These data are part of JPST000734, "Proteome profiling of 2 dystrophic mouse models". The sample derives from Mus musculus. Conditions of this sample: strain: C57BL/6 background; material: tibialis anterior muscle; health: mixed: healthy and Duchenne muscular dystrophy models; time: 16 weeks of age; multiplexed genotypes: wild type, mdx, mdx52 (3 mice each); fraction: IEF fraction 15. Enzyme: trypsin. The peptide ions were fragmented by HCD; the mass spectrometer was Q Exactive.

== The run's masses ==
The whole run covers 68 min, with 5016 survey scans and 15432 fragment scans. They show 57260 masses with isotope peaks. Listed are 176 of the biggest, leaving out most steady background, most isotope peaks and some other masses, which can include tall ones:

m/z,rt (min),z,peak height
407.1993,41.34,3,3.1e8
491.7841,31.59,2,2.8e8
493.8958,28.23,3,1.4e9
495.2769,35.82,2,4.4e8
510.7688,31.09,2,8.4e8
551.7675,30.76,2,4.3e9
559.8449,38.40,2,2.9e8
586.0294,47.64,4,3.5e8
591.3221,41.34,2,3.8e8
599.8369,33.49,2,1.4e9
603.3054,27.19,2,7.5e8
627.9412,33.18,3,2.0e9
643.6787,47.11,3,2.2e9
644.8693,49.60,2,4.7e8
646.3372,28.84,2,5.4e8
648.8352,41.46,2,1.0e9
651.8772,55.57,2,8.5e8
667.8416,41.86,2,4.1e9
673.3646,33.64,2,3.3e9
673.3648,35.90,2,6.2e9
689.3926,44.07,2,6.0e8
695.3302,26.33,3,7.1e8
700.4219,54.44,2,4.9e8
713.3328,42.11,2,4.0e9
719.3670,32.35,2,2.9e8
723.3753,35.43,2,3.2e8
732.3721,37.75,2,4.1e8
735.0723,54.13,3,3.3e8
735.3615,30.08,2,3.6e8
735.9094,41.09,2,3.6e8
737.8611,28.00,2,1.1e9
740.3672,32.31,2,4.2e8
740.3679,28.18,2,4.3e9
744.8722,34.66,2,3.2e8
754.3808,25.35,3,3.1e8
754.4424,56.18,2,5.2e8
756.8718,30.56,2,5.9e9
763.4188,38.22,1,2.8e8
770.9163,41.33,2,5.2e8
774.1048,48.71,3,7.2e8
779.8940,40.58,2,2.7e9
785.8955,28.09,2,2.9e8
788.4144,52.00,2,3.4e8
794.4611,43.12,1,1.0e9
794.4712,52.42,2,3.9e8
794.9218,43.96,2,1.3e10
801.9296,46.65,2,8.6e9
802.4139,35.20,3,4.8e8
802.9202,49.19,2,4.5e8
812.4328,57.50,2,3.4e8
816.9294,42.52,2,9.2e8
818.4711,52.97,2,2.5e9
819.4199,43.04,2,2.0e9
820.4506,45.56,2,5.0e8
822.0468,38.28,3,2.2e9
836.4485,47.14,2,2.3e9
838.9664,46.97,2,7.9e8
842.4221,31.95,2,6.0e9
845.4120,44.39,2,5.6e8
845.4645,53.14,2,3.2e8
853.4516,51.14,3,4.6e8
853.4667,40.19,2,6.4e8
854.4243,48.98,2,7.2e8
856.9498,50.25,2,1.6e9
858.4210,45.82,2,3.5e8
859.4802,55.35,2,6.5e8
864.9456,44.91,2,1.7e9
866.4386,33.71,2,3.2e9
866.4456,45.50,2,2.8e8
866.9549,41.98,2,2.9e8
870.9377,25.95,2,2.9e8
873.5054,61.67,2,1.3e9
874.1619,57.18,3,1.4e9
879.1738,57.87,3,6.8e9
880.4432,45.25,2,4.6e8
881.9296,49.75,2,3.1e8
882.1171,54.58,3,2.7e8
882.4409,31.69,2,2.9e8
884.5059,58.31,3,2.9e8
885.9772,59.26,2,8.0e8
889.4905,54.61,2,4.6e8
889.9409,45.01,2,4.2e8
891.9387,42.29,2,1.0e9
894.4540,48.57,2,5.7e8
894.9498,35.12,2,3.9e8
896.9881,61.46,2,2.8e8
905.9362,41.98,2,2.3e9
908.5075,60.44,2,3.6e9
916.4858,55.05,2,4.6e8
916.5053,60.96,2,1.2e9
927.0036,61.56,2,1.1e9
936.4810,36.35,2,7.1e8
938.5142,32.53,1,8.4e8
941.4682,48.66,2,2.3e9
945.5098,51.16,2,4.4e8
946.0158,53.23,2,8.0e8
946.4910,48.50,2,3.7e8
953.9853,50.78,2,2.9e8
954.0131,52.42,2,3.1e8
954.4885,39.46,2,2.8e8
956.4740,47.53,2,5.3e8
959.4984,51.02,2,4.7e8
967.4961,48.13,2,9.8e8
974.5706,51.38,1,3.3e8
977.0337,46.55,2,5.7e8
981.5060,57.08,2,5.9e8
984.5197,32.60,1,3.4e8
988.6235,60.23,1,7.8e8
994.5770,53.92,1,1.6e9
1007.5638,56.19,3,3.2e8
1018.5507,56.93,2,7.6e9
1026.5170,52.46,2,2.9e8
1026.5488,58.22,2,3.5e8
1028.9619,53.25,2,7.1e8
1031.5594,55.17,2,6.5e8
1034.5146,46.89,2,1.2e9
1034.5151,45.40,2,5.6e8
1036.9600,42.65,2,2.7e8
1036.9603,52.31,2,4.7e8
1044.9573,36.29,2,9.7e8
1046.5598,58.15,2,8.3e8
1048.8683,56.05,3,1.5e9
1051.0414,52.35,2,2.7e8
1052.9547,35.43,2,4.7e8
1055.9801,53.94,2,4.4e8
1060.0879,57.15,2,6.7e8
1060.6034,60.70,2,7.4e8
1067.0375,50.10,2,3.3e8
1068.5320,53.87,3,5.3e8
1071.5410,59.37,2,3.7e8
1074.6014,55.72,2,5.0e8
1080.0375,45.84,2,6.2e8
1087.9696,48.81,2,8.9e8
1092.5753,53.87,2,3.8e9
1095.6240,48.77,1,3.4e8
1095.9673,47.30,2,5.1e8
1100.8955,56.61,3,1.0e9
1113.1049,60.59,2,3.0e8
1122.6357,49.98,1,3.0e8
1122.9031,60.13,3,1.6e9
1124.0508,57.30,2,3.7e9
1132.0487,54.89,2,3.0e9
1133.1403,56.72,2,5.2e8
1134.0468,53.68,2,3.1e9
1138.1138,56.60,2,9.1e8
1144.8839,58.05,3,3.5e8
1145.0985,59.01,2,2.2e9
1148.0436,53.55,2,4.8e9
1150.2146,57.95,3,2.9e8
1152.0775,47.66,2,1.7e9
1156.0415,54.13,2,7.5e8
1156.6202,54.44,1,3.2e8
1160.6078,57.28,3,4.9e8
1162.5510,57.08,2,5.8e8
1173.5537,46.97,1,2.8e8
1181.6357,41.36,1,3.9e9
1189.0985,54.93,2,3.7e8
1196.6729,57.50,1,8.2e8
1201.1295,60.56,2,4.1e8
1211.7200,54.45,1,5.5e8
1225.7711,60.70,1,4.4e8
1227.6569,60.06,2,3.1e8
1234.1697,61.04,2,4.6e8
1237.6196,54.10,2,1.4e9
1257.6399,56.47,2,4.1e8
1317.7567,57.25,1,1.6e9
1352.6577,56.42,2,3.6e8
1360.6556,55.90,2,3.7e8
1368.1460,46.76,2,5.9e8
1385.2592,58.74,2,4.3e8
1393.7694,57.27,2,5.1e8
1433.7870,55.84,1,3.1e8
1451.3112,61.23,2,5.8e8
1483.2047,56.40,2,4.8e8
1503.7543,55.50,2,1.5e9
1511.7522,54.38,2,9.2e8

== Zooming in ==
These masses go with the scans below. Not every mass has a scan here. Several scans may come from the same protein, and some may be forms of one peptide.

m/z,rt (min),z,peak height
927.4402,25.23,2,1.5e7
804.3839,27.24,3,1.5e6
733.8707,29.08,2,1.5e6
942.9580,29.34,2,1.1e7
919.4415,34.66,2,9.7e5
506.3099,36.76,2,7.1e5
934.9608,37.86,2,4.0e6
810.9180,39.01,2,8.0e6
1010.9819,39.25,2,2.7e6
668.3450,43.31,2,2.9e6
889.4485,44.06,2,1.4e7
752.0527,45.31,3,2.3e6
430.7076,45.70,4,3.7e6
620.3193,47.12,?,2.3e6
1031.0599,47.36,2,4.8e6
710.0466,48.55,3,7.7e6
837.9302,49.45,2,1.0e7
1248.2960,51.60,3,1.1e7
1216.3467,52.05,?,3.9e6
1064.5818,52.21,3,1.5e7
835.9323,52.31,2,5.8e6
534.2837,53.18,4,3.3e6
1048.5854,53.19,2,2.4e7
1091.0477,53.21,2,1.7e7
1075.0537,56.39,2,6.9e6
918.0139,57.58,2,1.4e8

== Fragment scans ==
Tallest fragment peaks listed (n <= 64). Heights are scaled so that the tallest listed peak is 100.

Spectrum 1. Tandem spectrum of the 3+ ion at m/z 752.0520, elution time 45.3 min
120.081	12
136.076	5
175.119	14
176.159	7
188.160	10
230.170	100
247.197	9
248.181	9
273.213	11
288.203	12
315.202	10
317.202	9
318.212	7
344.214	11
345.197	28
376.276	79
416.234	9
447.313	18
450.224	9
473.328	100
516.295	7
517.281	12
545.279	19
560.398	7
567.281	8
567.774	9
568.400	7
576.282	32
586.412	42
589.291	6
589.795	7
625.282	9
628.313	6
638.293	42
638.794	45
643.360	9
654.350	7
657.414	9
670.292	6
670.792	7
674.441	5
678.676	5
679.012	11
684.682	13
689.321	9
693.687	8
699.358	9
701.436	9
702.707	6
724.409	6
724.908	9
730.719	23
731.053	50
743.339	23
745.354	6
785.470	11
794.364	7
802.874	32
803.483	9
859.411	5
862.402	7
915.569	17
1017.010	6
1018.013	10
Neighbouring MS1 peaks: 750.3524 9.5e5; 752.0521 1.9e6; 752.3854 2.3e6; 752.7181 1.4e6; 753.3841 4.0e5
Peak annotations: 376.276 is y1 | 473.328 is y2 | 586.412 is y3 | 701.436 is y4 | 915.569 is y6 | 724.409 is y10^2 | 345.197 is b1 | 416.234 is b2 | 545.279 is b3 | 670.292 is b9^2 | 568.400 is y3-18 | 628.313 is b4-64 | 743.339 is b5-64 | 317.202 is a1 | 517.281 is a3 | 730.719 is precursor-64^3 | 120.081 is imm. F | 230.170 is intact tag | 670.792 is b9^2 iso1 | 724.908 is y10^2 iso1 | 731.053 is precursor-64^3 iso1
Best candidate: [+229.1629]-DAEM[+15.9949]DRNFDTLDLPK[+229.1629], near certain, 99%

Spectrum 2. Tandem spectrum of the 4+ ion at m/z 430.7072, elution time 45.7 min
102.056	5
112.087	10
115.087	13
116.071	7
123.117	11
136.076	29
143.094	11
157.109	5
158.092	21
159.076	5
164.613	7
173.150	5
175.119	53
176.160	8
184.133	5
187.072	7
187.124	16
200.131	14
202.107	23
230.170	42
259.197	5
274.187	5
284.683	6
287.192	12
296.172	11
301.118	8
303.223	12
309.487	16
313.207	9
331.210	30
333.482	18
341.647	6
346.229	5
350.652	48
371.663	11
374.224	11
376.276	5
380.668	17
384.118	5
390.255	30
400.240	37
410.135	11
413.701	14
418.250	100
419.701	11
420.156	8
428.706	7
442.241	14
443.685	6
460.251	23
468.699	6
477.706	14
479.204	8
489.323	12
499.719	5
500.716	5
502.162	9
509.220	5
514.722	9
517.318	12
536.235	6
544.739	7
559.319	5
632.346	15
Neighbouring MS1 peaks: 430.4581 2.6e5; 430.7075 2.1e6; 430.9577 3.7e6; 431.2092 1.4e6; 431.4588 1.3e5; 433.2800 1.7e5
Peak annotations: 175.119 is y1 | 274.187 is y2 | 331.210 is y3 | 460.251 is y4 | 559.319 is y5 | 509.220 is y9^2 | 544.739 is y10^2 | 418.250 is b2 | 517.318 is b3 | 632.346 is b4 | 157.109 is y1-18 | 158.092 is y1-17 | 442.241 is y4-18 | 400.240 is b2-18 | 303.223 is a1 | 390.255 is a2 | 489.323 is a3 | 159.076 is DA-28 internal | 187.072 is DA internal | 102.056 is imm. E | 112.087 is imm. R-17 | 136.076 is imm. Y | 230.170 is intact tag
Best candidate: [+229.1629]-TSVDAAADYVEGVR with a calcium ion in place of two protons (+37.947 Da); the site is not settled, very likely, 90%

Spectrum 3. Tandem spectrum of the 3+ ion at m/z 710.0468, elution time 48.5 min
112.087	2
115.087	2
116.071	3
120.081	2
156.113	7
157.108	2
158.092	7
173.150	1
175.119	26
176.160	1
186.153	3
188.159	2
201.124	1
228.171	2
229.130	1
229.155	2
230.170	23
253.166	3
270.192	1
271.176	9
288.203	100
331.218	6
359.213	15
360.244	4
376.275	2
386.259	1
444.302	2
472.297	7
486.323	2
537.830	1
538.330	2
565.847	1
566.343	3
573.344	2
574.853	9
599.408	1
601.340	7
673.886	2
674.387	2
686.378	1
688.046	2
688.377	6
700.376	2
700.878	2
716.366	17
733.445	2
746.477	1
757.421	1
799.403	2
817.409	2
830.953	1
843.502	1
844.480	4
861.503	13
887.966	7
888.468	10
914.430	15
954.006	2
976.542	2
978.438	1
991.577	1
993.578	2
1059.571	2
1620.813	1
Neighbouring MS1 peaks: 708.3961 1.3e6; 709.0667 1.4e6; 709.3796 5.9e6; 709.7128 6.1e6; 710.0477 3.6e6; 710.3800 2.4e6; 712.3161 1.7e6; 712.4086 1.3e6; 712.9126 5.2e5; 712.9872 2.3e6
Peak annotations: 175.119 is y1 | 288.203 is y2 | 574.853 is y7^2 | 359.213 is b1 | 472.297 is b2 | 601.340 is b3 | 716.366 is b4 | 157.108 is y1-18 | 158.092 is y1-17 | 270.192 is y2-18 | 271.176 is y2-17 | 565.847 is y7-18^2 | 566.343 is y7-17^2 | 799.403 is b5-64 | 914.430 is b6-64 | 331.218 is a1 | 444.302 is a2 | 573.344 is a3 | 688.046 is precursor-64^3 | 486.323 is QK[+229.1629] internal | 599.408 is QK[+229.1629]L internal | 733.445 is K[+229.1629]LFD internal | 746.477 is QK[+229.1629]LF internal | 112.087 is imm. R-17 | 120.081 is imm. F | 230.170 is intact tag | 688.377 is precursor-64^3 iso1
Best candidate: [+229.1629]-ELEDM[+15.9949]N[+0.9840]QK[+229.1629]LFDLR via the M+2 peak, very likely, 90%

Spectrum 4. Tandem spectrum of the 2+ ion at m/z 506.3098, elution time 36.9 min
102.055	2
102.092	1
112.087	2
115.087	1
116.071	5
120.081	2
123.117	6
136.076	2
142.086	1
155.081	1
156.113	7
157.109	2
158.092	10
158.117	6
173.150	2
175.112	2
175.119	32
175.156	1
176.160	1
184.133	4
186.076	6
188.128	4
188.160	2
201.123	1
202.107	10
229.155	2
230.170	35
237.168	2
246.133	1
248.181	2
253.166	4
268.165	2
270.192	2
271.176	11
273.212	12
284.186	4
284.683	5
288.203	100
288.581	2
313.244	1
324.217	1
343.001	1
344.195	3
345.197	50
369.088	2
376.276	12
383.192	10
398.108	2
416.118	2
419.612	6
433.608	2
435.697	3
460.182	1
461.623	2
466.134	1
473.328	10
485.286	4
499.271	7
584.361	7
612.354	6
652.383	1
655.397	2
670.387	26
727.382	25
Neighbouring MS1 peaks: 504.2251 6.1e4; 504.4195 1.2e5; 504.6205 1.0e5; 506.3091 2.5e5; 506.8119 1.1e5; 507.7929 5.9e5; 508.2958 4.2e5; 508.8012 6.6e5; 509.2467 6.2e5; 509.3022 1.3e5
Peak annotations: no ion series assigned
Best candidate: no reliable match

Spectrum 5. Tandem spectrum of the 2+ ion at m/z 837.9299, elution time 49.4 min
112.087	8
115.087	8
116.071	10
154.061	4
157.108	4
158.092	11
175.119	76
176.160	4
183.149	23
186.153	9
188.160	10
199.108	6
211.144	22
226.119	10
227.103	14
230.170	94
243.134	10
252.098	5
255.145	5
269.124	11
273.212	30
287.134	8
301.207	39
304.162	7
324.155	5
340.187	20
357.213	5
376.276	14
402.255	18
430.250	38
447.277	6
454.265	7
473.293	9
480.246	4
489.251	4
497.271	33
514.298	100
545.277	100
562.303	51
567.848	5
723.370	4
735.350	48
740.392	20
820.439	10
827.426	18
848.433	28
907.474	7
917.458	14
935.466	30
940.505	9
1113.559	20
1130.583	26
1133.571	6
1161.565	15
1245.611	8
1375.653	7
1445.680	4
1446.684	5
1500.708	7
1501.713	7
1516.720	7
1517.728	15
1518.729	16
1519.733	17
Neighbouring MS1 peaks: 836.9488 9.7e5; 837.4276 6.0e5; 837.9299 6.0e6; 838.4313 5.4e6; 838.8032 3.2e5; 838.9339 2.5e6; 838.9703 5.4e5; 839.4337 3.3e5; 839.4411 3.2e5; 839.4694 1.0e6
Peak annotations: 175.119 is y1 | 304.162 is y2 | 514.298 is y4 | 740.392 is y6 | 827.426 is y7 | 940.505 is y8 | 1130.583 is y9 | 1245.611 is y10 | 301.207 is b1 | 430.250 is b2 | 545.277 is b3 | 735.350 is b4 | 848.433 is b5 | 935.466 is b6 | 1161.565 is b8 | 157.108 is y1-18 | 158.092 is y1-17 | 287.134 is y2-17 | 497.271 is y4-17 | 723.370 is y6-17 | 1113.559 is y9-17 | 917.458 is b6-18 | 273.212 is a1 | 402.255 is a2 | 820.439 is a5 | 907.474 is a6 | 1133.571 is a8 | 183.149 is PL-28 internal | 199.108 is PE-28 internal | 211.144 is PL internal | 227.103 is PE internal | 243.134 is LE internal | 324.155 is PEP internal | 340.187 is EPL internal | 112.087 is imm. R-17 | 230.170 is intact tag
Best candidate: [+229.1629]-AEDW[+3.9949]LSPEPLER, very likely, 90%

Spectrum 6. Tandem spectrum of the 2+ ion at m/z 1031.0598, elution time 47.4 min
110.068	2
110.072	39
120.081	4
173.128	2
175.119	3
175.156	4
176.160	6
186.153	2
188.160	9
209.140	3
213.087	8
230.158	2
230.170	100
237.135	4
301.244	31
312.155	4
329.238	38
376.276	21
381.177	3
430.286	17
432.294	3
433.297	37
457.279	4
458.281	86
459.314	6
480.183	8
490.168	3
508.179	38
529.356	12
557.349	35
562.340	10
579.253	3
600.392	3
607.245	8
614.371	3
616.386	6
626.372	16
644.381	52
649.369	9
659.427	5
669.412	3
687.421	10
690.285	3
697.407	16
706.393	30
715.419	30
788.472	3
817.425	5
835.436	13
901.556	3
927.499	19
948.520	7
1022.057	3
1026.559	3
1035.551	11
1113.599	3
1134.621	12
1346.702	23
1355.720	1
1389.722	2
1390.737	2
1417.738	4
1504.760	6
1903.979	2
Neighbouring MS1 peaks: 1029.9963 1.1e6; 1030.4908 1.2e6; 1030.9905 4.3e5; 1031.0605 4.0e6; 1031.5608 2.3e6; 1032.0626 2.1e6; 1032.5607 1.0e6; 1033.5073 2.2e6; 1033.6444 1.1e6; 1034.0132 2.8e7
Peak annotations: 376.276 is y1 | 433.297 is y2 | 562.340 is y3 | 649.369 is y4 | 706.393 is y5 | 835.436 is y6 | 948.520 is y7 | 1035.551 is y8 | 1134.621 is y9 | 1346.702 is y11 | 1417.738 is y12 | 1504.760 is y13 | 329.238 is b1 | 458.281 is b2 | 557.349 is b3 | 644.381 is b4 | 715.419 is b5 | 927.499 is b7 | 1026.559 is b8 | 1113.599 is b9 | 1355.720 is b11 | 817.425 is y6-18 | 626.372 is b4-18 | 697.407 is b5-18 | 301.244 is a1 | 430.286 is a2 | 529.356 is a3 | 616.386 is a4 | 687.421 is a5 | 1022.057 is precursor-18^2 | 213.087 is PD internal | 312.155 is PDV internal | 230.170 is intact tag
Best candidate: [+229.1629]-VEVSAPDVSIEGSEGK[+229.1629], near certain, 99%

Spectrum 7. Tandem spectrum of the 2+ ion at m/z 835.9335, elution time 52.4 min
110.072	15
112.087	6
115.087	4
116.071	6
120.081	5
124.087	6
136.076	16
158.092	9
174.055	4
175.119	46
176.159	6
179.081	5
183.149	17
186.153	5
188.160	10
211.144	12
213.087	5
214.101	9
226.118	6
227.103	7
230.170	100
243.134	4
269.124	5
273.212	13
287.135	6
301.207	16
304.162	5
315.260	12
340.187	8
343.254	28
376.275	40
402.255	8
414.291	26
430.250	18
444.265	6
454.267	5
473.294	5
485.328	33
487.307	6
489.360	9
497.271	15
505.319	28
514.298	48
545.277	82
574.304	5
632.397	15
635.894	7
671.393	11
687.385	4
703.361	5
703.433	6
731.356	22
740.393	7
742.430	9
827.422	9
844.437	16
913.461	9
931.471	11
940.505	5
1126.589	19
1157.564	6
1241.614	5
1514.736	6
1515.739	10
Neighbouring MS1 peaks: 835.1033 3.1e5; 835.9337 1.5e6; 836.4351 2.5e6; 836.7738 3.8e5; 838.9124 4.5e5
Relative to scan 5, the neutral mass is about 3.99 Da lighter. Shared peaks include scan 5's b2, b3, y1, y2, y4, y6, y7 and y8. Shifted by that mass: that scan's b4 to 731.356, b5 to 844.437, b6 to 931.471, b8 to 1157.564, y9 to 1126.589.
Peak annotations: 175.119 is y1 | 304.162 is y2 | 514.298 is y4 | 740.393 is y6 | 827.422 is y7 | 940.505 is y8 | 1126.589 is y9 | 1241.614 is y10 | 301.207 is b1 | 430.250 is b2 | 545.277 is b3 | 731.356 is b4 | 844.437 is b5 | 931.471 is b6 | 1157.564 is b8 | 158.092 is y1-17 | 287.135 is y2-17 | 497.271 is y4-17 | 913.461 is b6-18 | 273.212 is a1 | 402.255 is a2 | 703.361 is a4 | 183.149 is PL-28 internal | 211.144 is PL internal | 227.103 is PE internal | 243.134 is LE internal | 340.187 is EPL internal | 112.087 is imm. R-17 | 230.170 is intact tag
Best candidate: [+229.1629]-AEDWLSPEPLER, near certain, 99%

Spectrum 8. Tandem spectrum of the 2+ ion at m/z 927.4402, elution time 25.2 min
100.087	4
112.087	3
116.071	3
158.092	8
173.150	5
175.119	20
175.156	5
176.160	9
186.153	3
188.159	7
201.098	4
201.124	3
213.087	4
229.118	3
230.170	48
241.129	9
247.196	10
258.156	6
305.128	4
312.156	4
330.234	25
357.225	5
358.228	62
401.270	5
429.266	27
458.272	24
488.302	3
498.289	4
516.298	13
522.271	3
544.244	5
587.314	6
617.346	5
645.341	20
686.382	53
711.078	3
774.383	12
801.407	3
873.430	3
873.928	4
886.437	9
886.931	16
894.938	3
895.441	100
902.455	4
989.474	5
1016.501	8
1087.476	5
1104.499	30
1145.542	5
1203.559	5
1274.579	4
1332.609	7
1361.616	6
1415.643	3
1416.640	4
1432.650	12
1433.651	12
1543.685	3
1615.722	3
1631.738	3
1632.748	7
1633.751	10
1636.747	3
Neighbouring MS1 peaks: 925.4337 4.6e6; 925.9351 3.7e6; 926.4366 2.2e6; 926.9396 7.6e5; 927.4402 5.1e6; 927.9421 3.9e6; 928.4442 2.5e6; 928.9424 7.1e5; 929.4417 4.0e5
Peak annotations: 175.119 is y1 | 522.271 is y4 | 358.228 is b1 | 429.266 is b2 | 516.298 is b3 | 645.341 is b4 | 774.383 is b5 | 989.474 is b7 | 1104.499 is b8 | 1203.559 is b9 | 1332.609 is b10 | 1433.651 is b11 | 158.092 is y1-17 | 258.156 is y2-64 | 305.128 is y2-17 | 357.225 is y3-64 | 458.272 is y4-64 | 587.314 is y5-64 | 686.382 is y6-64 | 801.407 is y7-64 | 902.455 is y8-64 | 1016.501 is y9-64 | 1145.542 is y10-64 | 1274.579 is y11-64 | 1361.616 is y12-64 | 1432.650 is y13-64 | 498.289 is b3-18 | 1087.476 is b8-17 | 1415.643 is b11-18 | 1416.640 is b11-17 | 330.234 is a1 | 401.270 is a2 | 488.302 is a3 | 617.346 is a4 | 895.441 is precursor-64^2 | 112.087 is imm. R-17 | 230.170 is intact tag
Best candidate: [+229.1629]-QASEENTDVETVM[+15.9949]R, near certain, 99%

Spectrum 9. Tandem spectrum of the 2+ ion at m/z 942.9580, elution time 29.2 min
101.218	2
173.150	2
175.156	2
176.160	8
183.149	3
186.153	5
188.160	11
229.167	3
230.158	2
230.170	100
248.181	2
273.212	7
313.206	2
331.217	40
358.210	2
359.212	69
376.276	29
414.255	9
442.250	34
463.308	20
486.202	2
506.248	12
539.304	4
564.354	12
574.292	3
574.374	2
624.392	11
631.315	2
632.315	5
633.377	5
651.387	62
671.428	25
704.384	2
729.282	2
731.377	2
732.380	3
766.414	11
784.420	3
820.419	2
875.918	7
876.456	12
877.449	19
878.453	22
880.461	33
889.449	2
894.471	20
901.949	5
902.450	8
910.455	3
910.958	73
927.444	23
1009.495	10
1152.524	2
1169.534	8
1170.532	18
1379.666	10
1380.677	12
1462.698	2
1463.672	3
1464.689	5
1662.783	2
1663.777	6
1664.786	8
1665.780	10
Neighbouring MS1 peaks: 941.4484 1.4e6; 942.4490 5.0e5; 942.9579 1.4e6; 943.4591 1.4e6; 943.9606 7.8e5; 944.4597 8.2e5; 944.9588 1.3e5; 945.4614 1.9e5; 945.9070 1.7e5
Peak annotations: 376.276 is y1 | 463.308 is y2 | 564.354 is y3 | 651.387 is y4 | 766.414 is y5 | 894.471 is y6 | 1009.495 is y7 | 1169.534 is y8 | 1379.666 is y10 | 359.212 is b1 | 506.248 is b2 | 633.377 is y4-18 | 876.456 is y6-18 | 877.449 is y6-17 | 1462.698 is y11-64 | 442.250 is b2-64 | 539.304 is b3-64 | 927.444 is b6-64 | 1170.532 is b8-64 | 331.217 is a1 | 910.958 is precursor-64^2 | 486.202 is PLC[+57.0215]D internal | 729.282 is PLC[+57.0215]DQD internal | 230.170 is intact tag | 1380.677 is y10 iso1
Best candidate: [+229.1629]-EM[+15.9949]PLC[+57.0215]DQDSTSK[+229.1629], near certain, 99%

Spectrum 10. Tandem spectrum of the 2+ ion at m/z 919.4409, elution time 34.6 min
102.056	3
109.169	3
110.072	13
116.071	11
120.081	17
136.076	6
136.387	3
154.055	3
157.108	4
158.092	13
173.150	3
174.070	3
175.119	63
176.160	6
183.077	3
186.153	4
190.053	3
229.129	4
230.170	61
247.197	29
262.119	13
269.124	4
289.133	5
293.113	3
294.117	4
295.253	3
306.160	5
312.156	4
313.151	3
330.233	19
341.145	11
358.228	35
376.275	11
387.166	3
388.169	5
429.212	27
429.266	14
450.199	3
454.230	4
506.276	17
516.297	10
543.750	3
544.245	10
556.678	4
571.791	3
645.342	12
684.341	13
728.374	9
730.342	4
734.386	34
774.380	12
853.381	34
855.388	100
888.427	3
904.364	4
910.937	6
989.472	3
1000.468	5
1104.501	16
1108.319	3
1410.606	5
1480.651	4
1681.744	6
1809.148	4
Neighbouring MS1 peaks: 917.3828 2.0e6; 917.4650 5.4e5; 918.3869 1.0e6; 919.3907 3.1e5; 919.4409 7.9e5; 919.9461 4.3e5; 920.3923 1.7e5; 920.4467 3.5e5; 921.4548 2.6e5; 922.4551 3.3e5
Compared with scan 8, the neutral mass is about 16.00 Da lighter. The peaks in common include scan 8's b1, b2, b3, b4, b5, b7, b8 and y1. Shifted by that mass: that scan's y4 to 506.276.
Peak annotations: 175.119 is y1 | 306.160 is y2 | 506.276 is y4 | 734.386 is y6 | 1480.651 is y13 | 358.228 is b1 | 429.266 is b2 | 516.297 is b3 | 645.342 is b4 | 774.380 is b5 | 888.427 is b6 | 989.472 is b7 | 1104.501 is b8 | 157.108 is y1-18 | 158.092 is y1-17 | 289.133 is y2-17 | 330.233 is a1 | 910.937 is precursor-17^2 | 102.056 is imm. E | 230.170 is intact tag
Best candidate: [+229.1629]-QASEENTDVETVMR, near certain, 99%

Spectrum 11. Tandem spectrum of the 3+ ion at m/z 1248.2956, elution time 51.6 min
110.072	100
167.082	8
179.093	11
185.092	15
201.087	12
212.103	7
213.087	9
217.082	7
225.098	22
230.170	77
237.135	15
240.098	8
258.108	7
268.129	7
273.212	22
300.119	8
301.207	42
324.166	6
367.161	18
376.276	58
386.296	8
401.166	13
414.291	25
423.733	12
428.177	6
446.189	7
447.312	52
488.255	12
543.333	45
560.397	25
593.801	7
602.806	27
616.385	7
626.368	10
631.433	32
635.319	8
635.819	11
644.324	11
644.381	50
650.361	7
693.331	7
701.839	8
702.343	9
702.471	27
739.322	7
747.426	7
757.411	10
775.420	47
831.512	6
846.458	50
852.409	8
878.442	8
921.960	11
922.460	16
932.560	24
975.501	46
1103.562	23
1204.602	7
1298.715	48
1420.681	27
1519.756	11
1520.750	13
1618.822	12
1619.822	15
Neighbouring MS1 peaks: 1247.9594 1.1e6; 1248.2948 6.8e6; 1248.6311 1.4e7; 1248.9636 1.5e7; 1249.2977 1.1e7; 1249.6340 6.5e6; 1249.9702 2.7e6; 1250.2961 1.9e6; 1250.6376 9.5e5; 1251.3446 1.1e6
Peak annotations: 376.276 is y1 | 447.312 is y2 | 560.397 is y3 | 631.433 is y4 | 702.471 is y5 | 831.512 is y6 | 932.560 is y7 | 1298.715 is y11 | 301.207 is b1 | 414.291 is b2 | 543.333 is b3 | 644.381 is b4 | 775.420 is b5 | 846.458 is b6 | 975.501 is b7 | 1103.562 is b8 | 1204.602 is b9 | 1420.681 is b11 | 1519.756 is b12 | 1618.822 is b13 | 878.442 is b14^2 | 921.960 is b15^2 | 626.368 is b4-18 | 757.411 is b5-18 | 273.212 is a1 | 386.296 is a2 | 616.385 is a4 | 747.426 is a5 | 167.082 is SP-18 internal | 185.092 is SP internal | 201.087 is AE internal | 213.087 is PD internal | 217.082 is TD internal | 225.098 is HS internal | 237.135 is VH internal | 240.098 is EQ-18 internal | 258.108 is EQ internal | 324.166 is VHS internal | 367.161 is PGPD internal | 401.166 is PSTD internal | 446.189 is QTTD internal | 110.072 is imm. H | 230.170 is intact tag | 922.460 is b15^2 iso1 | 1520.750 is b12 iso1 | 1619.822 is b13 iso1
Best candidate: [+229.1629]-ALETMAEQTTDVVHSPSTDTTPGPDTEAALAK[+229.1629], near certain, 99%

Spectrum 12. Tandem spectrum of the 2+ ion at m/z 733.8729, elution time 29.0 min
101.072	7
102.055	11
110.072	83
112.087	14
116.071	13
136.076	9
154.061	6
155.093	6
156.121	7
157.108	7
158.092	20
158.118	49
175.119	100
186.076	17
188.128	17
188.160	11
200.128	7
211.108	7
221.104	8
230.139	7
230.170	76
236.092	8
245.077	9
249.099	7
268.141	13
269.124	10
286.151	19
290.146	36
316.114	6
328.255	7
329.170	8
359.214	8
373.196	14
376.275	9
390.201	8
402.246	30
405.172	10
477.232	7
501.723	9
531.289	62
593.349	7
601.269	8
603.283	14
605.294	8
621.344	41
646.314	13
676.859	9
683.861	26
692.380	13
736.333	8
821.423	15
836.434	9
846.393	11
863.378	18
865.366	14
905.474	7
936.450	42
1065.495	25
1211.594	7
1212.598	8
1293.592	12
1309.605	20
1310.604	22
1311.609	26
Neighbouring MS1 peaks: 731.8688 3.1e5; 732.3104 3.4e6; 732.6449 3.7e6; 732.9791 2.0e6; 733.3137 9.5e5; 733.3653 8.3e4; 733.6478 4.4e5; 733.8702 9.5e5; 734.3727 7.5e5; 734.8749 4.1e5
Peak annotations: 175.119 is y1 | 402.246 is y3 | 531.289 is y4 | 646.314 is y5 | 846.393 is y7 | 621.344 is b2 | 692.380 is b3 | 821.423 is b4 | 936.450 is b5 | 1065.495 is b6 | 157.108 is y1-18 | 158.092 is y1-17 | 286.151 is y2-17 | 593.349 is a2 | 316.114 is AED internal | 101.072 is imm. Q | 102.055 is imm. E | 112.087 is imm. R-17 | 136.076 is imm. Y | 230.170 is intact tag
Best candidate: [+229.1629]-YK[+100.0160]AEDEVQR, very likely, 90%

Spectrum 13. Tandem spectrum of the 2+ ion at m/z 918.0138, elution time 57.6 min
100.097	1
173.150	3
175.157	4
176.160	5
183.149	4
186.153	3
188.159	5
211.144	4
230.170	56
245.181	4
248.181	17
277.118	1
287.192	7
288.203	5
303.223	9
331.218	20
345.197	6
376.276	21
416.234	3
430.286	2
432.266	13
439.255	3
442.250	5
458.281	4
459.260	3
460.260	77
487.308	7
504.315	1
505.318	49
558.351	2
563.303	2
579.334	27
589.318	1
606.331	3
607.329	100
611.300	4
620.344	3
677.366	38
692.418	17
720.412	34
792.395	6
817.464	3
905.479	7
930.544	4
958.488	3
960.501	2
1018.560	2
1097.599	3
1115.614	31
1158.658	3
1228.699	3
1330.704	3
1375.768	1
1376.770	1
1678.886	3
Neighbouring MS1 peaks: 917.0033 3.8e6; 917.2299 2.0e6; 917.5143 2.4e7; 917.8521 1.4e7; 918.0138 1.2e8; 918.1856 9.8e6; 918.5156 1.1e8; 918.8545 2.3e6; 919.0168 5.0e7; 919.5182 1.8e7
Peak annotations: 376.276 is y1 | 505.318 is y2 | 620.344 is y3 | 677.366 is y4 | 792.395 is y5 | 905.479 is y6 | 1018.560 is y7 | 1115.614 is y8 | 1228.699 is y9 | 1375.768 is y10 | 331.218 is b1 | 460.260 is b2 | 607.329 is b3 | 720.412 is b4 | 817.464 is b5 | 930.544 is b6 | 1158.658 is b8 | 1330.704 is b10 | 487.308 is y2-18 | 1097.599 is y8-18 | 442.250 is b2-18 | 589.318 is b3-18 | 303.223 is a1 | 432.266 is a2 | 579.334 is a3 | 692.418 is a4 | 183.149 is IP-28 internal | 211.144 is IP internal | 277.118 is EF internal | 439.255 is PLLD internal | 611.300 is PLLDGD internal | 230.170 is intact tag | 1376.770 is y10 iso1
Best candidate: [+229.1629]-TEFIPLLDGDEK[+229.1629], near certain, 99%

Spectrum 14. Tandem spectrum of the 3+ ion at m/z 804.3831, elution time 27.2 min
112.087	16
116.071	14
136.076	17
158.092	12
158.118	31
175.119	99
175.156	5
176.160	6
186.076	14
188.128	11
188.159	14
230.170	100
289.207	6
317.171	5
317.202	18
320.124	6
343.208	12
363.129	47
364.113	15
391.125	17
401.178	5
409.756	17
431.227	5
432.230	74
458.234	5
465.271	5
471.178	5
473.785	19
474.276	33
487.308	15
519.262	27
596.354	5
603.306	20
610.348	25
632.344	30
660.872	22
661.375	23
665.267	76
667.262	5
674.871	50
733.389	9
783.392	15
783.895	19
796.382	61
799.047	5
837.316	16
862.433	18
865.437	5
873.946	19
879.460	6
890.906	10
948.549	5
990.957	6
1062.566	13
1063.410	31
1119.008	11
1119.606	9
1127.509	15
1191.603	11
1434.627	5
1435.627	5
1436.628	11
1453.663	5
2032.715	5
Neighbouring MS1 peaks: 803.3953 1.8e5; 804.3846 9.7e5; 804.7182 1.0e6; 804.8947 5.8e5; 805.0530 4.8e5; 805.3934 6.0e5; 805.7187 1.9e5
Peak annotations: 175.119 is y1 | 665.267 is y5 | 837.316 is y7 | 1063.410 is y9 | 317.202 is b1 | 432.230 is b2 | 519.262 is b3 | 632.344 is b4 | 733.389 is b5 | 862.433 is b6 | 610.348 is b7^2 | 674.871 is b8^2 | 873.946 is b12^2 | 1119.008 is b16^2 | 158.092 is y1-17 | 401.178 is y3-17 | 865.437 is b12-17^2 | 289.207 is a1 | 487.308 is EK[+229.1629] internal | 112.087 is imm. R-17 | 230.170 is intact tag
Best candidate: [+229.1629]-SDSITEK[+229.1629]EPEGDC[+57.0215]SQDR, near certain, 99%

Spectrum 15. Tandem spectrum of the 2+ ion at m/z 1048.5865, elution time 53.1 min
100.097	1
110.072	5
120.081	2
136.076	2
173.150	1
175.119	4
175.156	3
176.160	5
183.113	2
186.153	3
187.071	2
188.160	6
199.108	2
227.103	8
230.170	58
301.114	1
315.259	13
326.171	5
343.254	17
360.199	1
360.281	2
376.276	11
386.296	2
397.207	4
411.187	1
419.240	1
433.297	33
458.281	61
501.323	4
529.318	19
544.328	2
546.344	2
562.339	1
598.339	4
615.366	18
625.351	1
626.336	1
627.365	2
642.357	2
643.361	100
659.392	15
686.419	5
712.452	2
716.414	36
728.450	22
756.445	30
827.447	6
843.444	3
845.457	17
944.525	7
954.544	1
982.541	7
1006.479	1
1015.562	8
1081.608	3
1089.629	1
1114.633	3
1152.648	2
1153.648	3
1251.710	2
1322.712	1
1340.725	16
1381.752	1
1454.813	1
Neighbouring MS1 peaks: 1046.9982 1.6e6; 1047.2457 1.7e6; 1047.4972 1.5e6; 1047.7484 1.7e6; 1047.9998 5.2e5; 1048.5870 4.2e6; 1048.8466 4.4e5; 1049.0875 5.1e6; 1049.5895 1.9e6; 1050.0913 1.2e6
Peak annotations: 376.276 is y1 | 433.297 is y2 | 562.339 is y3 | 659.392 is y4 | 716.414 is y5 | 845.457 is y6 | 944.525 is y7 | 1015.562 is y8 | 1114.633 is y9 | 1340.725 is y11 | 343.254 is b1 | 458.281 is b2 | 529.318 is b3 | 643.361 is b4 | 756.445 is b5 | 982.541 is b7 | 1081.608 is b8 | 1152.648 is b9 | 1251.710 is b10 | 544.328 is y3-18 | 827.447 is y6-18 | 1322.712 is y11-18 | 625.351 is b4-18 | 626.336 is b4-17 | 315.259 is a1 | 501.323 is a3 | 615.366 is a4 | 728.450 is a5 | 954.544 is a7 | 187.071 is DA internal | 199.108 is PE-28 internal | 227.103 is PE internal | 301.114 is DAN internal | 326.171 is PEV internal | 397.207 is PEVA internal | 230.170 is intact tag | 1153.648 is b9 iso1
Best candidate: [+229.1629]-LDANIPEVAVEGPEGK[+229.1629], near certain, 99%

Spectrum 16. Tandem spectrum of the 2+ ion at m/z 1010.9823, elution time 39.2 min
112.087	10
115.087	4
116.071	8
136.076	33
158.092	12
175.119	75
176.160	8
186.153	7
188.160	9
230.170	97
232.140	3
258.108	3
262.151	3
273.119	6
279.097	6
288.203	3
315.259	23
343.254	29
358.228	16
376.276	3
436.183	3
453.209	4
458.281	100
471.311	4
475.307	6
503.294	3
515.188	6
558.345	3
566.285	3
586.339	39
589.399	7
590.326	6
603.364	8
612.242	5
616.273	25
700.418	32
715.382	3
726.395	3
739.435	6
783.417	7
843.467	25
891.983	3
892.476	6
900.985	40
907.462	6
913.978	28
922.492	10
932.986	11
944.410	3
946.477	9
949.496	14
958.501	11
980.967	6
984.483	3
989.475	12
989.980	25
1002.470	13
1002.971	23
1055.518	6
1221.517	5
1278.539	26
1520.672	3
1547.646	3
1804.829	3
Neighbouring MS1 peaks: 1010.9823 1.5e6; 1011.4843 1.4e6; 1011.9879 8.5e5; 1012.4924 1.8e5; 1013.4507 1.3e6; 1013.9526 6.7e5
Peak annotations: 175.119 is y1 | 453.209 is y3 | 616.273 is y4 | 944.410 is y7 | 1221.517 is y9 | 1278.539 is y10 | 343.254 is b1 | 458.281 is b2 | 158.092 is y1-17 | 273.119 is y2-17 | 436.183 is y3-17 | 726.395 is b4-17 | 783.417 is b5-17 | 946.477 is b6-17 | 566.285 is b8-17^2 | 315.259 is a1 | 1002.470 is precursor-17^2 | 258.108 is QE internal | 279.097 is YD internal | 112.087 is imm. R-17 | 136.076 is imm. Y | 230.170 is intact tag | 1002.971 is precursor-17^2 iso1
Best candidate: [+229.1629]-LDQ[+0.9840]RGYNAQEYYDR, very likely, 90%

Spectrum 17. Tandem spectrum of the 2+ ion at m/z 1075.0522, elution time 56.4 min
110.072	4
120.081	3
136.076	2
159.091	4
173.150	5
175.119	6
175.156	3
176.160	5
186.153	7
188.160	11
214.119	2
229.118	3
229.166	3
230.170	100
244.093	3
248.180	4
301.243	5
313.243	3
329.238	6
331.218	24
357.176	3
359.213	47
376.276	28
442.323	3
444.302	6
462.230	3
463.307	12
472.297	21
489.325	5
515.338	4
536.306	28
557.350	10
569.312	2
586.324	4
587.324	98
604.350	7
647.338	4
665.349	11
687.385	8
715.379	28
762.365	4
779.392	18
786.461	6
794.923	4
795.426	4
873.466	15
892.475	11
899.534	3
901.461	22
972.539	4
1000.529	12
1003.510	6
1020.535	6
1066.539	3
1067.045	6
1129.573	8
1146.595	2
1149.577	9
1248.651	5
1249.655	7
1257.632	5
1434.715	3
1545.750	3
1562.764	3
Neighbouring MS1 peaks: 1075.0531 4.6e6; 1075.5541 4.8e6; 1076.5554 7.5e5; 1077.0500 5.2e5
Peak annotations: 376.276 is y1 | 536.306 is y2 | 665.349 is y3 | 779.392 is y4 | 892.475 is y5 | 1020.535 is y6 | 1149.577 is y7 | 1248.651 is y8 | 1434.715 is y9 | 359.213 is b1 | 472.297 is b2 | 587.324 is b3 | 715.379 is b4 | 901.461 is b5 | 1000.529 is b6 | 1129.573 is b7 | 1257.632 is b8 | 647.338 is y3-18 | 762.365 is y4-17 | 1003.510 is y6-17 | 1545.750 is y10-17 | 569.312 is b3-18 | 331.218 is a1 | 444.302 is a2 | 687.385 is a4 | 873.466 is a5 | 972.539 is a6 | 1066.539 is precursor-17^2 | 229.118 is LD internal | 244.093 is DQ internal | 357.176 is LDQ internal | 159.091 is imm. W | 230.170 is intact tag | 1067.045 is precursor-17^2 iso1 | 1249.655 is y8 iso1
Best candidate: [+229.1629]-ELDQWVEQLNEC[+57.0215]K[+229.1629], near certain, 99%

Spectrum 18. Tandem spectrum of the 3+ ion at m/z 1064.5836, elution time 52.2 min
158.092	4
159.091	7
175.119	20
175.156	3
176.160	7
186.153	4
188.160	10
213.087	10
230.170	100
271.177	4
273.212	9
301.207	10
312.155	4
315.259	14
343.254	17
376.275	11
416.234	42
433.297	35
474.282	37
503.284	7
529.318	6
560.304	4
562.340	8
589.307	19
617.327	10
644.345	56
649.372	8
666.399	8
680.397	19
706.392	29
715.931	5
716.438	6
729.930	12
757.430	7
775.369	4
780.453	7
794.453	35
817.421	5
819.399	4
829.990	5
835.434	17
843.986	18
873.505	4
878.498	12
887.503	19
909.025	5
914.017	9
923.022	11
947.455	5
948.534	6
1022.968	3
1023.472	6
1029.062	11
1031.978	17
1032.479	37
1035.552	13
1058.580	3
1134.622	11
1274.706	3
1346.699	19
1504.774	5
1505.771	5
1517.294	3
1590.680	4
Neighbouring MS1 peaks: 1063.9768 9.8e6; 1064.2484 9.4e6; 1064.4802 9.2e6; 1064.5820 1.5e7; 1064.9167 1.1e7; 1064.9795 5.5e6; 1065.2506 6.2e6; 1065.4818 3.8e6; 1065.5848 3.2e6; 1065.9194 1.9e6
Peak annotations: 376.275 is y1 | 433.297 is y2 | 562.340 is y3 | 649.372 is y4 | 706.392 is y5 | 835.434 is y6 | 1035.552 is y8 | 1134.622 is y9 | 1346.699 is y11 | 1504.774 is y13 | 301.207 is b1 | 416.234 is b2 | 529.318 is b3 | 644.345 is b4 | 757.430 is b5 | 680.397 is b9^2 | 729.930 is b10^2 | 794.453 is b11^2 | 843.986 is b12^2 | 887.503 is b13^2 | 923.022 is b14^2 | 1029.062 is b16^2 | 817.421 is y6-18 | 878.498 is b13-18^2 | 914.017 is b14-18^2 | 273.212 is a1 | 1058.580 is precursor-17^3 | 213.087 is PD internal | 312.155 is PDV internal | 230.170 is intact tag | 1505.771 is y13 iso1
Best candidate: [+229.1629]-ADLDISGTK[+229.1629]VEVSAPDVSIEGSEGK[+229.1629] via the M+1 peak, near certain, 99%

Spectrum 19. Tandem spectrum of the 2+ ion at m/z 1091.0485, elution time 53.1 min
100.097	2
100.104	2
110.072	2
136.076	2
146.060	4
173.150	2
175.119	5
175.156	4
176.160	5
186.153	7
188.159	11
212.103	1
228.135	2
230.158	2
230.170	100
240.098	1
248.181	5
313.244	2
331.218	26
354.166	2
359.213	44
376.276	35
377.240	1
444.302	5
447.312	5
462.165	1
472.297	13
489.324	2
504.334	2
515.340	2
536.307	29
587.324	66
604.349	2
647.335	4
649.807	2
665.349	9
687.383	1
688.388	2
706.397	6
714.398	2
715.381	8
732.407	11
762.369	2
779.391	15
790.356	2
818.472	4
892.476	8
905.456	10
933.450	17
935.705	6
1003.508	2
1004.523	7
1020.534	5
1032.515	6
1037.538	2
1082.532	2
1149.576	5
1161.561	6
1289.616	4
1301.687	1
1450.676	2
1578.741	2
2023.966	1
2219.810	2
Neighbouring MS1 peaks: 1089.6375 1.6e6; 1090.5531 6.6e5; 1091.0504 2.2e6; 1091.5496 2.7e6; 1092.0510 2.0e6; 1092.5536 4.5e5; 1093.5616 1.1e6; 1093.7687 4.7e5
Compared with scan 17, this peptide measures about 31.99 Da heavier. Recurring here: that scan's b4, y1, y2, y3, y4, y5, y6 and y7. Shifted by that mass: that scan's b5 to 933.450, b6 to 1032.515, b7 to 1161.561, b8 to 1289.616.
Peak annotations: 376.276 is y1 | 536.307 is y2 | 665.349 is y3 | 779.391 is y4 | 892.476 is y5 | 1020.534 is y6 | 1149.576 is y7 | 359.213 is b1 | 472.297 is b2 | 587.324 is b3 | 715.381 is b4 | 933.450 is b5 | 1032.515 is b6 | 1161.561 is b7 | 1289.616 is b8 | 647.335 is y3-18 | 762.369 is y4-17 | 1003.508 is y6-17 | 331.218 is a1 | 444.302 is a2 | 687.383 is a4 | 905.456 is a5 | 1004.523 is a6 | 1082.532 is precursor-17^2 | 228.135 is LN internal | 462.165 is DQW[+31.9898] internal | 230.170 is intact tag
Best candidate: [+229.1629]-ELDQW[+31.9898]VEQLNEC[+57.0215]K[+229.1629], very likely, 90%

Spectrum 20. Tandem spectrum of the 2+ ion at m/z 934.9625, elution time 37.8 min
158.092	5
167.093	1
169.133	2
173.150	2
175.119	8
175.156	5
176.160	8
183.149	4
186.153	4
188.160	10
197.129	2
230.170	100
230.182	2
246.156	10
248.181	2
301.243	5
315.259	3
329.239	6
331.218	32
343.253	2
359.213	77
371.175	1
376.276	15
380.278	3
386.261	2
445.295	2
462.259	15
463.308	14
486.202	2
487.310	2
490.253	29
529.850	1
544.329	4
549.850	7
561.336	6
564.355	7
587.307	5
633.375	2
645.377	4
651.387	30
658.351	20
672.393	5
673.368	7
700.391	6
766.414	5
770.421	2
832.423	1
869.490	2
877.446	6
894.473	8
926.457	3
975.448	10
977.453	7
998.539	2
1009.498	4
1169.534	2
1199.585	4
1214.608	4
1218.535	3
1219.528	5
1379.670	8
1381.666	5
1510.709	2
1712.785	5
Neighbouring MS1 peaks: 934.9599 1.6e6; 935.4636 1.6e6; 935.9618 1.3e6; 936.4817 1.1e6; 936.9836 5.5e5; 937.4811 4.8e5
Compared with scan 9, this peptide measures about 15.99 Da lighter. Shared peaks include that scan's y2, y3, y4, y5, y6, y7, y8 and y10. Moved by the same mass: scan 9's b2 to 490.253.
Peak annotations: 376.276 is y1 | 463.308 is y2 | 564.355 is y3 | 651.387 is y4 | 766.414 is y5 | 894.473 is y6 | 1009.498 is y7 | 1169.534 is y8 | 1379.670 is y10 | 1510.709 is y11 | 359.213 is b1 | 490.253 is b2 | 587.307 is b3 | 700.391 is b4 | 975.448 is b6 | 1218.535 is b8 | 445.295 is y2-18 | 633.375 is y4-18 | 877.446 is y6-17 | 331.218 is a1 | 462.259 is a2 | 672.393 is a4 | 371.175 is PLC[+57.0215] internal | 486.202 is PLC[+57.0215]D internal | 230.170 is intact tag
Best candidate: [+229.1629]-EMPLC[+57.0215]DQDSTSK[+229.1629], near certain, 99%

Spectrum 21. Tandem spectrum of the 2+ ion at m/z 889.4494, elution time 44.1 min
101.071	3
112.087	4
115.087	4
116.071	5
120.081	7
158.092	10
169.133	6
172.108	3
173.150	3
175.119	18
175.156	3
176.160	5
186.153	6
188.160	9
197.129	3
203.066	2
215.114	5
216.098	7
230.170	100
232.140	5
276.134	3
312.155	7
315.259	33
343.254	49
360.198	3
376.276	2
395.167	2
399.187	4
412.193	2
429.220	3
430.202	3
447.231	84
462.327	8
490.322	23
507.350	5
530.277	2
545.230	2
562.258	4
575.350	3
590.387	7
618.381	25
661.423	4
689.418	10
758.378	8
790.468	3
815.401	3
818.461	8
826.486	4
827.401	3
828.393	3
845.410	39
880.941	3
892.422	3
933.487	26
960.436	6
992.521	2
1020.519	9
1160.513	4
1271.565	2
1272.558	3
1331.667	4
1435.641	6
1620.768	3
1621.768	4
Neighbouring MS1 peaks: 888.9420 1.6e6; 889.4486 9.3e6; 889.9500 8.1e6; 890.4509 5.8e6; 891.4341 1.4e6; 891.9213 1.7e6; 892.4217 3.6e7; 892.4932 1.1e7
Peak annotations: 175.119 is y1 | 232.140 is y2 | 360.198 is y3 | 447.231 is y4 | 562.258 is y5 | 758.378 is y7 | 845.410 is y8 | 960.436 is y9 | 1160.513 is y11 | 1435.641 is y13 | 343.254 is b1 | 490.322 is b2 | 618.381 is b3 | 689.418 is b4 | 818.461 is b5 | 933.487 is b6 | 1020.519 is b7 | 1331.667 is b10 | 158.092 is y1-17 | 215.114 is y2-17 | 429.220 is y4-18 | 430.202 is y4-17 | 545.230 is y5-17 | 827.401 is y8-18 | 315.259 is a1 | 462.327 is a2 | 590.387 is a3 | 661.423 is a4 | 790.468 is a5 | 992.521 is a7 | 880.941 is precursor-17^2 | 169.133 is PV-28 internal | 197.129 is PV internal | 203.066 is DS internal | 216.098 is SQ internal | 276.134 is FQ internal | 312.155 is PVD internal | 399.187 is DSPV internal | 101.071 is imm. Q | 112.087 is imm. R-17 | 120.081 is imm. F | 230.170 is intact tag
Best candidate: [+229.1629]-LFQAEDSPVDSQGR, near certain, 99%

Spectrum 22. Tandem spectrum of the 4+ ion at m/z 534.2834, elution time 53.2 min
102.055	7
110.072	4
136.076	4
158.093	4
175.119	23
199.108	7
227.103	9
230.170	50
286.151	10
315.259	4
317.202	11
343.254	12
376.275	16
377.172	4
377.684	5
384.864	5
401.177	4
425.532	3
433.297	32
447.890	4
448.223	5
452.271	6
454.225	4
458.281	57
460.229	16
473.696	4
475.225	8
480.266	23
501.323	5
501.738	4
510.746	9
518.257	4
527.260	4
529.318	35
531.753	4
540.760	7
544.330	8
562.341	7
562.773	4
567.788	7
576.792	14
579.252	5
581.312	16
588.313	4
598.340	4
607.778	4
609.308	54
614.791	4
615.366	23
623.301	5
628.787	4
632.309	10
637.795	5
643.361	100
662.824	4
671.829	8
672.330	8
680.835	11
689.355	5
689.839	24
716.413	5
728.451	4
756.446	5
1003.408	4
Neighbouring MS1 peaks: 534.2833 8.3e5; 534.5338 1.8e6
Against scan 15, the neutral mass is about 37.95 Da heavier. Shared peaks include scan 15's b2, b3, b4, b5, y1, y2, y3 and y5.
Peak annotations: 376.275 is y1 | 433.297 is y2 | 562.341 is y3 | 716.413 is y5 | 527.260 is y8^2 | 576.792 is y9^2 | 689.839 is y11^2 | 343.254 is b1 | 458.281 is b2 | 529.318 is b3 | 643.361 is b4 | 756.446 is b5 | 544.330 is y3-18 | 518.257 is y8-18^2 | 567.788 is y9-18^2 | 632.309 is y10-18^2 | 680.835 is y11-18^2 | 315.259 is a1 | 501.323 is a3 | 615.366 is a4 | 728.451 is a5 | 199.108 is PE-28 internal | 227.103 is PE internal | 102.055 is imm. E | 230.170 is intact tag
Best candidate: [+229.1629]-LDANIPEVAVEGPEGK[+229.1629] with a calcium ion in place of two protons (+37.947 Da); the site is not settled, very likely, 90%

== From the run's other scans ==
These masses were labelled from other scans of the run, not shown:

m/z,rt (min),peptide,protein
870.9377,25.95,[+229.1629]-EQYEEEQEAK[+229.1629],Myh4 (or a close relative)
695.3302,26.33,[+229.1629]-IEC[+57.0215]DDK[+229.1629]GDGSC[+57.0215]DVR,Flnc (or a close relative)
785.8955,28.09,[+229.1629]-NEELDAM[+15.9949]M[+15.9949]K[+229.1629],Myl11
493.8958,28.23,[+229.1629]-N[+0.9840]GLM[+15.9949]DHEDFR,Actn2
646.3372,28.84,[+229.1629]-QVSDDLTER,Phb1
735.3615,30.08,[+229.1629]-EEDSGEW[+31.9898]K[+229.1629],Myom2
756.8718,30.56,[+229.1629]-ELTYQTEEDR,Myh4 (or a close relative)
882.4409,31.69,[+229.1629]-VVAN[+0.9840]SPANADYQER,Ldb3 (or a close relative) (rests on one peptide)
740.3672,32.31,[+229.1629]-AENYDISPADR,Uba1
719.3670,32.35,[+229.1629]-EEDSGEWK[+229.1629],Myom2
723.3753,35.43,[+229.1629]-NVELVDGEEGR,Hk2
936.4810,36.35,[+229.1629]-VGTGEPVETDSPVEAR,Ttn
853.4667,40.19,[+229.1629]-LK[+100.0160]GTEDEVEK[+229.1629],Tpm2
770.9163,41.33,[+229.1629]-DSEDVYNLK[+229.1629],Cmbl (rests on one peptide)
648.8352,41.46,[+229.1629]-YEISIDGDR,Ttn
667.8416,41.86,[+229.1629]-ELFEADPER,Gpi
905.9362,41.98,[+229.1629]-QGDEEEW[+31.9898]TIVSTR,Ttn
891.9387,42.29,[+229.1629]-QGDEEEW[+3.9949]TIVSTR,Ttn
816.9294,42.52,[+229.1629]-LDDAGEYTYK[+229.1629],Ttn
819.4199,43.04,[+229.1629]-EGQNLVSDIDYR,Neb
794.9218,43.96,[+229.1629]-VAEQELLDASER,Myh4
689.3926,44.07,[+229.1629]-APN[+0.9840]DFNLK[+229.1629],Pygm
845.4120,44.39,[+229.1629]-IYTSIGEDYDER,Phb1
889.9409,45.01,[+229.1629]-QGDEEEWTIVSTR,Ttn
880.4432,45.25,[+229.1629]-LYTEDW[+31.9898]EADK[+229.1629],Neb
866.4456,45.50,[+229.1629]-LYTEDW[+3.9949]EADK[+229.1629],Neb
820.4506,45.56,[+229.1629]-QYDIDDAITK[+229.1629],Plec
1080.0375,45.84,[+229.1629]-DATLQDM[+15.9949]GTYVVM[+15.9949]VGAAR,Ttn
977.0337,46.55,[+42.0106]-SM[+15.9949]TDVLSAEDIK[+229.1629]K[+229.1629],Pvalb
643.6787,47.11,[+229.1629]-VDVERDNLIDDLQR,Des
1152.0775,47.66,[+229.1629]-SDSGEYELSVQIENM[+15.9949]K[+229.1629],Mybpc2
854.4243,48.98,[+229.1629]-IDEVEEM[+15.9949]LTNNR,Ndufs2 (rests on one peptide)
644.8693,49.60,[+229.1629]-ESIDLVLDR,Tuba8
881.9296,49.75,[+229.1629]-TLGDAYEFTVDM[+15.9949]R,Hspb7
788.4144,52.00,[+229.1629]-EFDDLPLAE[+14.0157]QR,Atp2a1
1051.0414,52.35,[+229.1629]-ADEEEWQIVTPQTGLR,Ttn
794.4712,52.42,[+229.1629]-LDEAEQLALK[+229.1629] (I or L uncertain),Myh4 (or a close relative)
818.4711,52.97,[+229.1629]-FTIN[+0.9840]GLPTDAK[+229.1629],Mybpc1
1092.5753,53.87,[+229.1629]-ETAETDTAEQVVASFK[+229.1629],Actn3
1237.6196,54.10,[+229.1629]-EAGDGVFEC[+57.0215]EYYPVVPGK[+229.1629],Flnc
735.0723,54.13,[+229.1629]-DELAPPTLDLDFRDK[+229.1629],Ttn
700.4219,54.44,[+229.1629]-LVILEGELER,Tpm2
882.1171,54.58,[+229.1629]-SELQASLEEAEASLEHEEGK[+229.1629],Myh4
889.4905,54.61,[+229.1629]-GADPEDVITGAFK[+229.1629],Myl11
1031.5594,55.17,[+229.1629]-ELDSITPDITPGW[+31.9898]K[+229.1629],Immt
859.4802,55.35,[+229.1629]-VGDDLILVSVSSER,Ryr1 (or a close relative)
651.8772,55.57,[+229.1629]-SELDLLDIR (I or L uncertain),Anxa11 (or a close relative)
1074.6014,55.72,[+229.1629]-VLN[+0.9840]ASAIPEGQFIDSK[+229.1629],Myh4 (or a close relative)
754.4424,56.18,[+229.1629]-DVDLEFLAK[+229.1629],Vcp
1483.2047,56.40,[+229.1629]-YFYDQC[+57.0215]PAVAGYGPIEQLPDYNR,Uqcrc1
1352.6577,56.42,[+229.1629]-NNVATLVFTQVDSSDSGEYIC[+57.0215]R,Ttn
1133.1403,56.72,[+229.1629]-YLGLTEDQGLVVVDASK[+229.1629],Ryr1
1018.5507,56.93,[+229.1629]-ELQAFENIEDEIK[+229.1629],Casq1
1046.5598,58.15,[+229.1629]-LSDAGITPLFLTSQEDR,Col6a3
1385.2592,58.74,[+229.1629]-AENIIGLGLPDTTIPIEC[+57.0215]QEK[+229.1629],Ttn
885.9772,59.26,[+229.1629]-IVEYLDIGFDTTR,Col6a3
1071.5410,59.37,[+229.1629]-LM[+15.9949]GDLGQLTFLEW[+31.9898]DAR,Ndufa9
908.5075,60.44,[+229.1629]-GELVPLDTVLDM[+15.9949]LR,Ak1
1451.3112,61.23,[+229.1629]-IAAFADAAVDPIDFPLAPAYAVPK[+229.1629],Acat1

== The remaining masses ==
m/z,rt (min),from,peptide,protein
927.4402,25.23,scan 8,[+229.1629]-QASEENTDVETVM[+15.9949]R,Svil
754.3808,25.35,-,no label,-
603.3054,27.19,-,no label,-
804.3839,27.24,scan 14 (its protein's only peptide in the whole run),[+229.1629]-SDSITEK[+229.1629]EPEGDC[+57.0215]SQDR,Gnl2 (rests on one peptide)
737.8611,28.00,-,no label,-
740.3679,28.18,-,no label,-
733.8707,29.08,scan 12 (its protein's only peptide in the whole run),[+229.1629]-YK[+100.0160]AEDEVQR,Hspa1a (or a close relative) (rests on one peptide)
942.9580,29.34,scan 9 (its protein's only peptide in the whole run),[+229.1629]-EM[+15.9949]PLC[+57.0215]DQDSTSK[+229.1629],Sypl2 (rests on one peptide)
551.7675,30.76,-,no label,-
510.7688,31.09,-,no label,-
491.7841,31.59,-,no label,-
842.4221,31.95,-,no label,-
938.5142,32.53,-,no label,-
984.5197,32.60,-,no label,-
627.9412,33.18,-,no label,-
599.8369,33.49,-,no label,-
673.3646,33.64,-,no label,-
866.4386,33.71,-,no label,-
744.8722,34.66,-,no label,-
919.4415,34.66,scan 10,[+229.1629]-QASEENTDVETVMR,Svil
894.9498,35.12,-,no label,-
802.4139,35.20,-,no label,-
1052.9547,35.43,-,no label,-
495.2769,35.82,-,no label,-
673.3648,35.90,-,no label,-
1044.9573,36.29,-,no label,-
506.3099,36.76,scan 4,no label,-
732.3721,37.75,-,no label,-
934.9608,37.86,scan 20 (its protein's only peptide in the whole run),[+229.1629]-EMPLC[+57.0215]DQDSTSK[+229.1629],Sypl2 (rests on one peptide)
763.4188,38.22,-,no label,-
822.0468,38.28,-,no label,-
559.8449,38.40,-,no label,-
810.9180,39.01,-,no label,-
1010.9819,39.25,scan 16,[+229.1629]-LDQ[+0.9840]RGYNAQEYYDR,Pygm
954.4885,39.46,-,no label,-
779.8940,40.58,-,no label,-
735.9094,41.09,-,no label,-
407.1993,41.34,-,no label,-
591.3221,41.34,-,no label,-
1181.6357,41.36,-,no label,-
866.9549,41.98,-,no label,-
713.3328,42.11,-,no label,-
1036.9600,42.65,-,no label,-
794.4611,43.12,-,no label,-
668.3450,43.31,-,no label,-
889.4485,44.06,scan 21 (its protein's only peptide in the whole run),[+229.1629]-LFQAEDSPVDSQGR,Ipo13 (rests on one peptide)
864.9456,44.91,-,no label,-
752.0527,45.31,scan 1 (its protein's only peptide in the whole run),[+229.1629]-DAEM[+15.9949]DRNFDTLDLPK[+229.1629],Arvcf (rests on one peptide)
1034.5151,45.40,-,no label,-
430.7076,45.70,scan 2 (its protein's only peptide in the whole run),"[+229.1629]-TSVDAAADYVEGVR and a calcium ion in place of two protons (+37.947 Da), position not fixed by the fragments",Dhodh (rests on one peptide)
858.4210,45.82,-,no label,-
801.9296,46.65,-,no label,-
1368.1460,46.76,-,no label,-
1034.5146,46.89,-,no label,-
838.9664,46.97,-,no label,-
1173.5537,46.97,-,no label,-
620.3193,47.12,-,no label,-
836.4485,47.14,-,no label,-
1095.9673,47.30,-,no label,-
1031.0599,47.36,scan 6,[+229.1629]-VEVSAPDVSIEGSEGK[+229.1629],Ahnak
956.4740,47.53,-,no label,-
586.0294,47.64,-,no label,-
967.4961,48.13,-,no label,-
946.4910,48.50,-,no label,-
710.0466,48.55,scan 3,[+229.1629]-ELEDM[+15.9949]N[+0.9840]QK[+229.1629]LFDLR via the M+2 peak,Tnni2
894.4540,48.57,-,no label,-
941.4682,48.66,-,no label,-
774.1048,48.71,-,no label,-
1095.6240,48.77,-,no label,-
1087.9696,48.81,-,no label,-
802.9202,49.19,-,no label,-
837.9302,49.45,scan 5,[+229.1629]-AEDW[+3.9949]LSPEPLER,Svil
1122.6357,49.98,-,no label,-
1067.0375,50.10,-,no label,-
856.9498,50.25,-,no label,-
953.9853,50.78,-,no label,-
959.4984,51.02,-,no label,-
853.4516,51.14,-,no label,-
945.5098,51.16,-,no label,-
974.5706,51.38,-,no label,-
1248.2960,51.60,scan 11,[+229.1629]-ALETMAEQTTDVVHSPSTDTTPGPDTEAALAK[+229.1629],Map4
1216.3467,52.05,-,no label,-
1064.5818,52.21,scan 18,[+229.1629]-ADLDISGTK[+229.1629]VEVSAPDVSIEGSEGK[+229.1629] via the M+1 peak,Ahnak
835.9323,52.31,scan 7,[+229.1629]-AEDWLSPEPLER,Svil
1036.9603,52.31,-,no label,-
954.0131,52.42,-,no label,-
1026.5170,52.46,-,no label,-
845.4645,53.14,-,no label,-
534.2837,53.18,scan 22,[+229.1629]-LDANIPEVAVEGPEGK[+229.1629] with a calcium ion in place of two protons (+37.947 Da) (unlocalised),Ahnak
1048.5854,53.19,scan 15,[+229.1629]-LDANIPEVAVEGPEGK[+229.1629],Ahnak
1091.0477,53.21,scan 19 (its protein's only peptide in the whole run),[+229.1629]-ELDQW[+31.9898]VEQLNEC[+57.0215]K[+229.1629],Ppp2cb (rests on one peptide)
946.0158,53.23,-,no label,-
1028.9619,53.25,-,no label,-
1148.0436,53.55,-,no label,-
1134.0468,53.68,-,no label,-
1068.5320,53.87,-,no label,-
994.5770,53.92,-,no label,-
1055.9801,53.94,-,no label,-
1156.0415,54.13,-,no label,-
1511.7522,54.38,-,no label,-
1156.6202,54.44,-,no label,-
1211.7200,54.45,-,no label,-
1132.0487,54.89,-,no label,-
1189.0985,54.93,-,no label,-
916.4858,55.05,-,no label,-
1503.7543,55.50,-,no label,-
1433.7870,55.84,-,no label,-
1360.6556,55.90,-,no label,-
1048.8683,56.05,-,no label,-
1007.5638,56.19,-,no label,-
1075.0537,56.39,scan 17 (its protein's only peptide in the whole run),[+229.1629]-ELDQWVEQLNEC[+57.0215]K[+229.1629],Ppp2cb (rests on one peptide)
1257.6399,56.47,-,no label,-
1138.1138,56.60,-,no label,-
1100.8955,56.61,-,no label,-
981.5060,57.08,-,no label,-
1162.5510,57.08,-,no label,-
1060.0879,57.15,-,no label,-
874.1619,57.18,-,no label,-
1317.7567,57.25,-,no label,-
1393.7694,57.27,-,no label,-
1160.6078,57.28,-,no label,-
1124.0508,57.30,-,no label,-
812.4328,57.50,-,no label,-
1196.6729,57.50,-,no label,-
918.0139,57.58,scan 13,[+229.1629]-TEFIPLLDGDEK[+229.1629],Map4
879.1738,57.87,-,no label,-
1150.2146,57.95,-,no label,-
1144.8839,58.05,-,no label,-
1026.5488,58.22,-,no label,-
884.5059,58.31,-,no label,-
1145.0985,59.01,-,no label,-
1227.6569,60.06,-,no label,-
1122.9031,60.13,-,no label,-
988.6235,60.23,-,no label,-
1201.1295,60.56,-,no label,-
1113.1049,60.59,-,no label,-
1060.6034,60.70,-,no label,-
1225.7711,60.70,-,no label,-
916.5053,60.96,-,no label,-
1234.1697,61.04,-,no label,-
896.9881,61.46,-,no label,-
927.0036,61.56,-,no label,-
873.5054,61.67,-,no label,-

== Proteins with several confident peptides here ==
- Scans 5, 7, 8 and 10: 2 peptides of Supervillin (Svil, Q8K4L3). These scans cover residues 407-418 and 995-1008 of its 2170 residues.
- Scans 6, 15, 18 and 22: 3 peptides of AHNAK nucleoprotein (Ahnak, E9Q616). These scans cover residues 775-799 and 2337-2352 of its 5656 residues.
- Scans 11 and 13: 2 peptides of Microtubule-associated protein 4 (Map4, P27546). These scans cover residues 45-56 and 240-271 of its 1125 residues.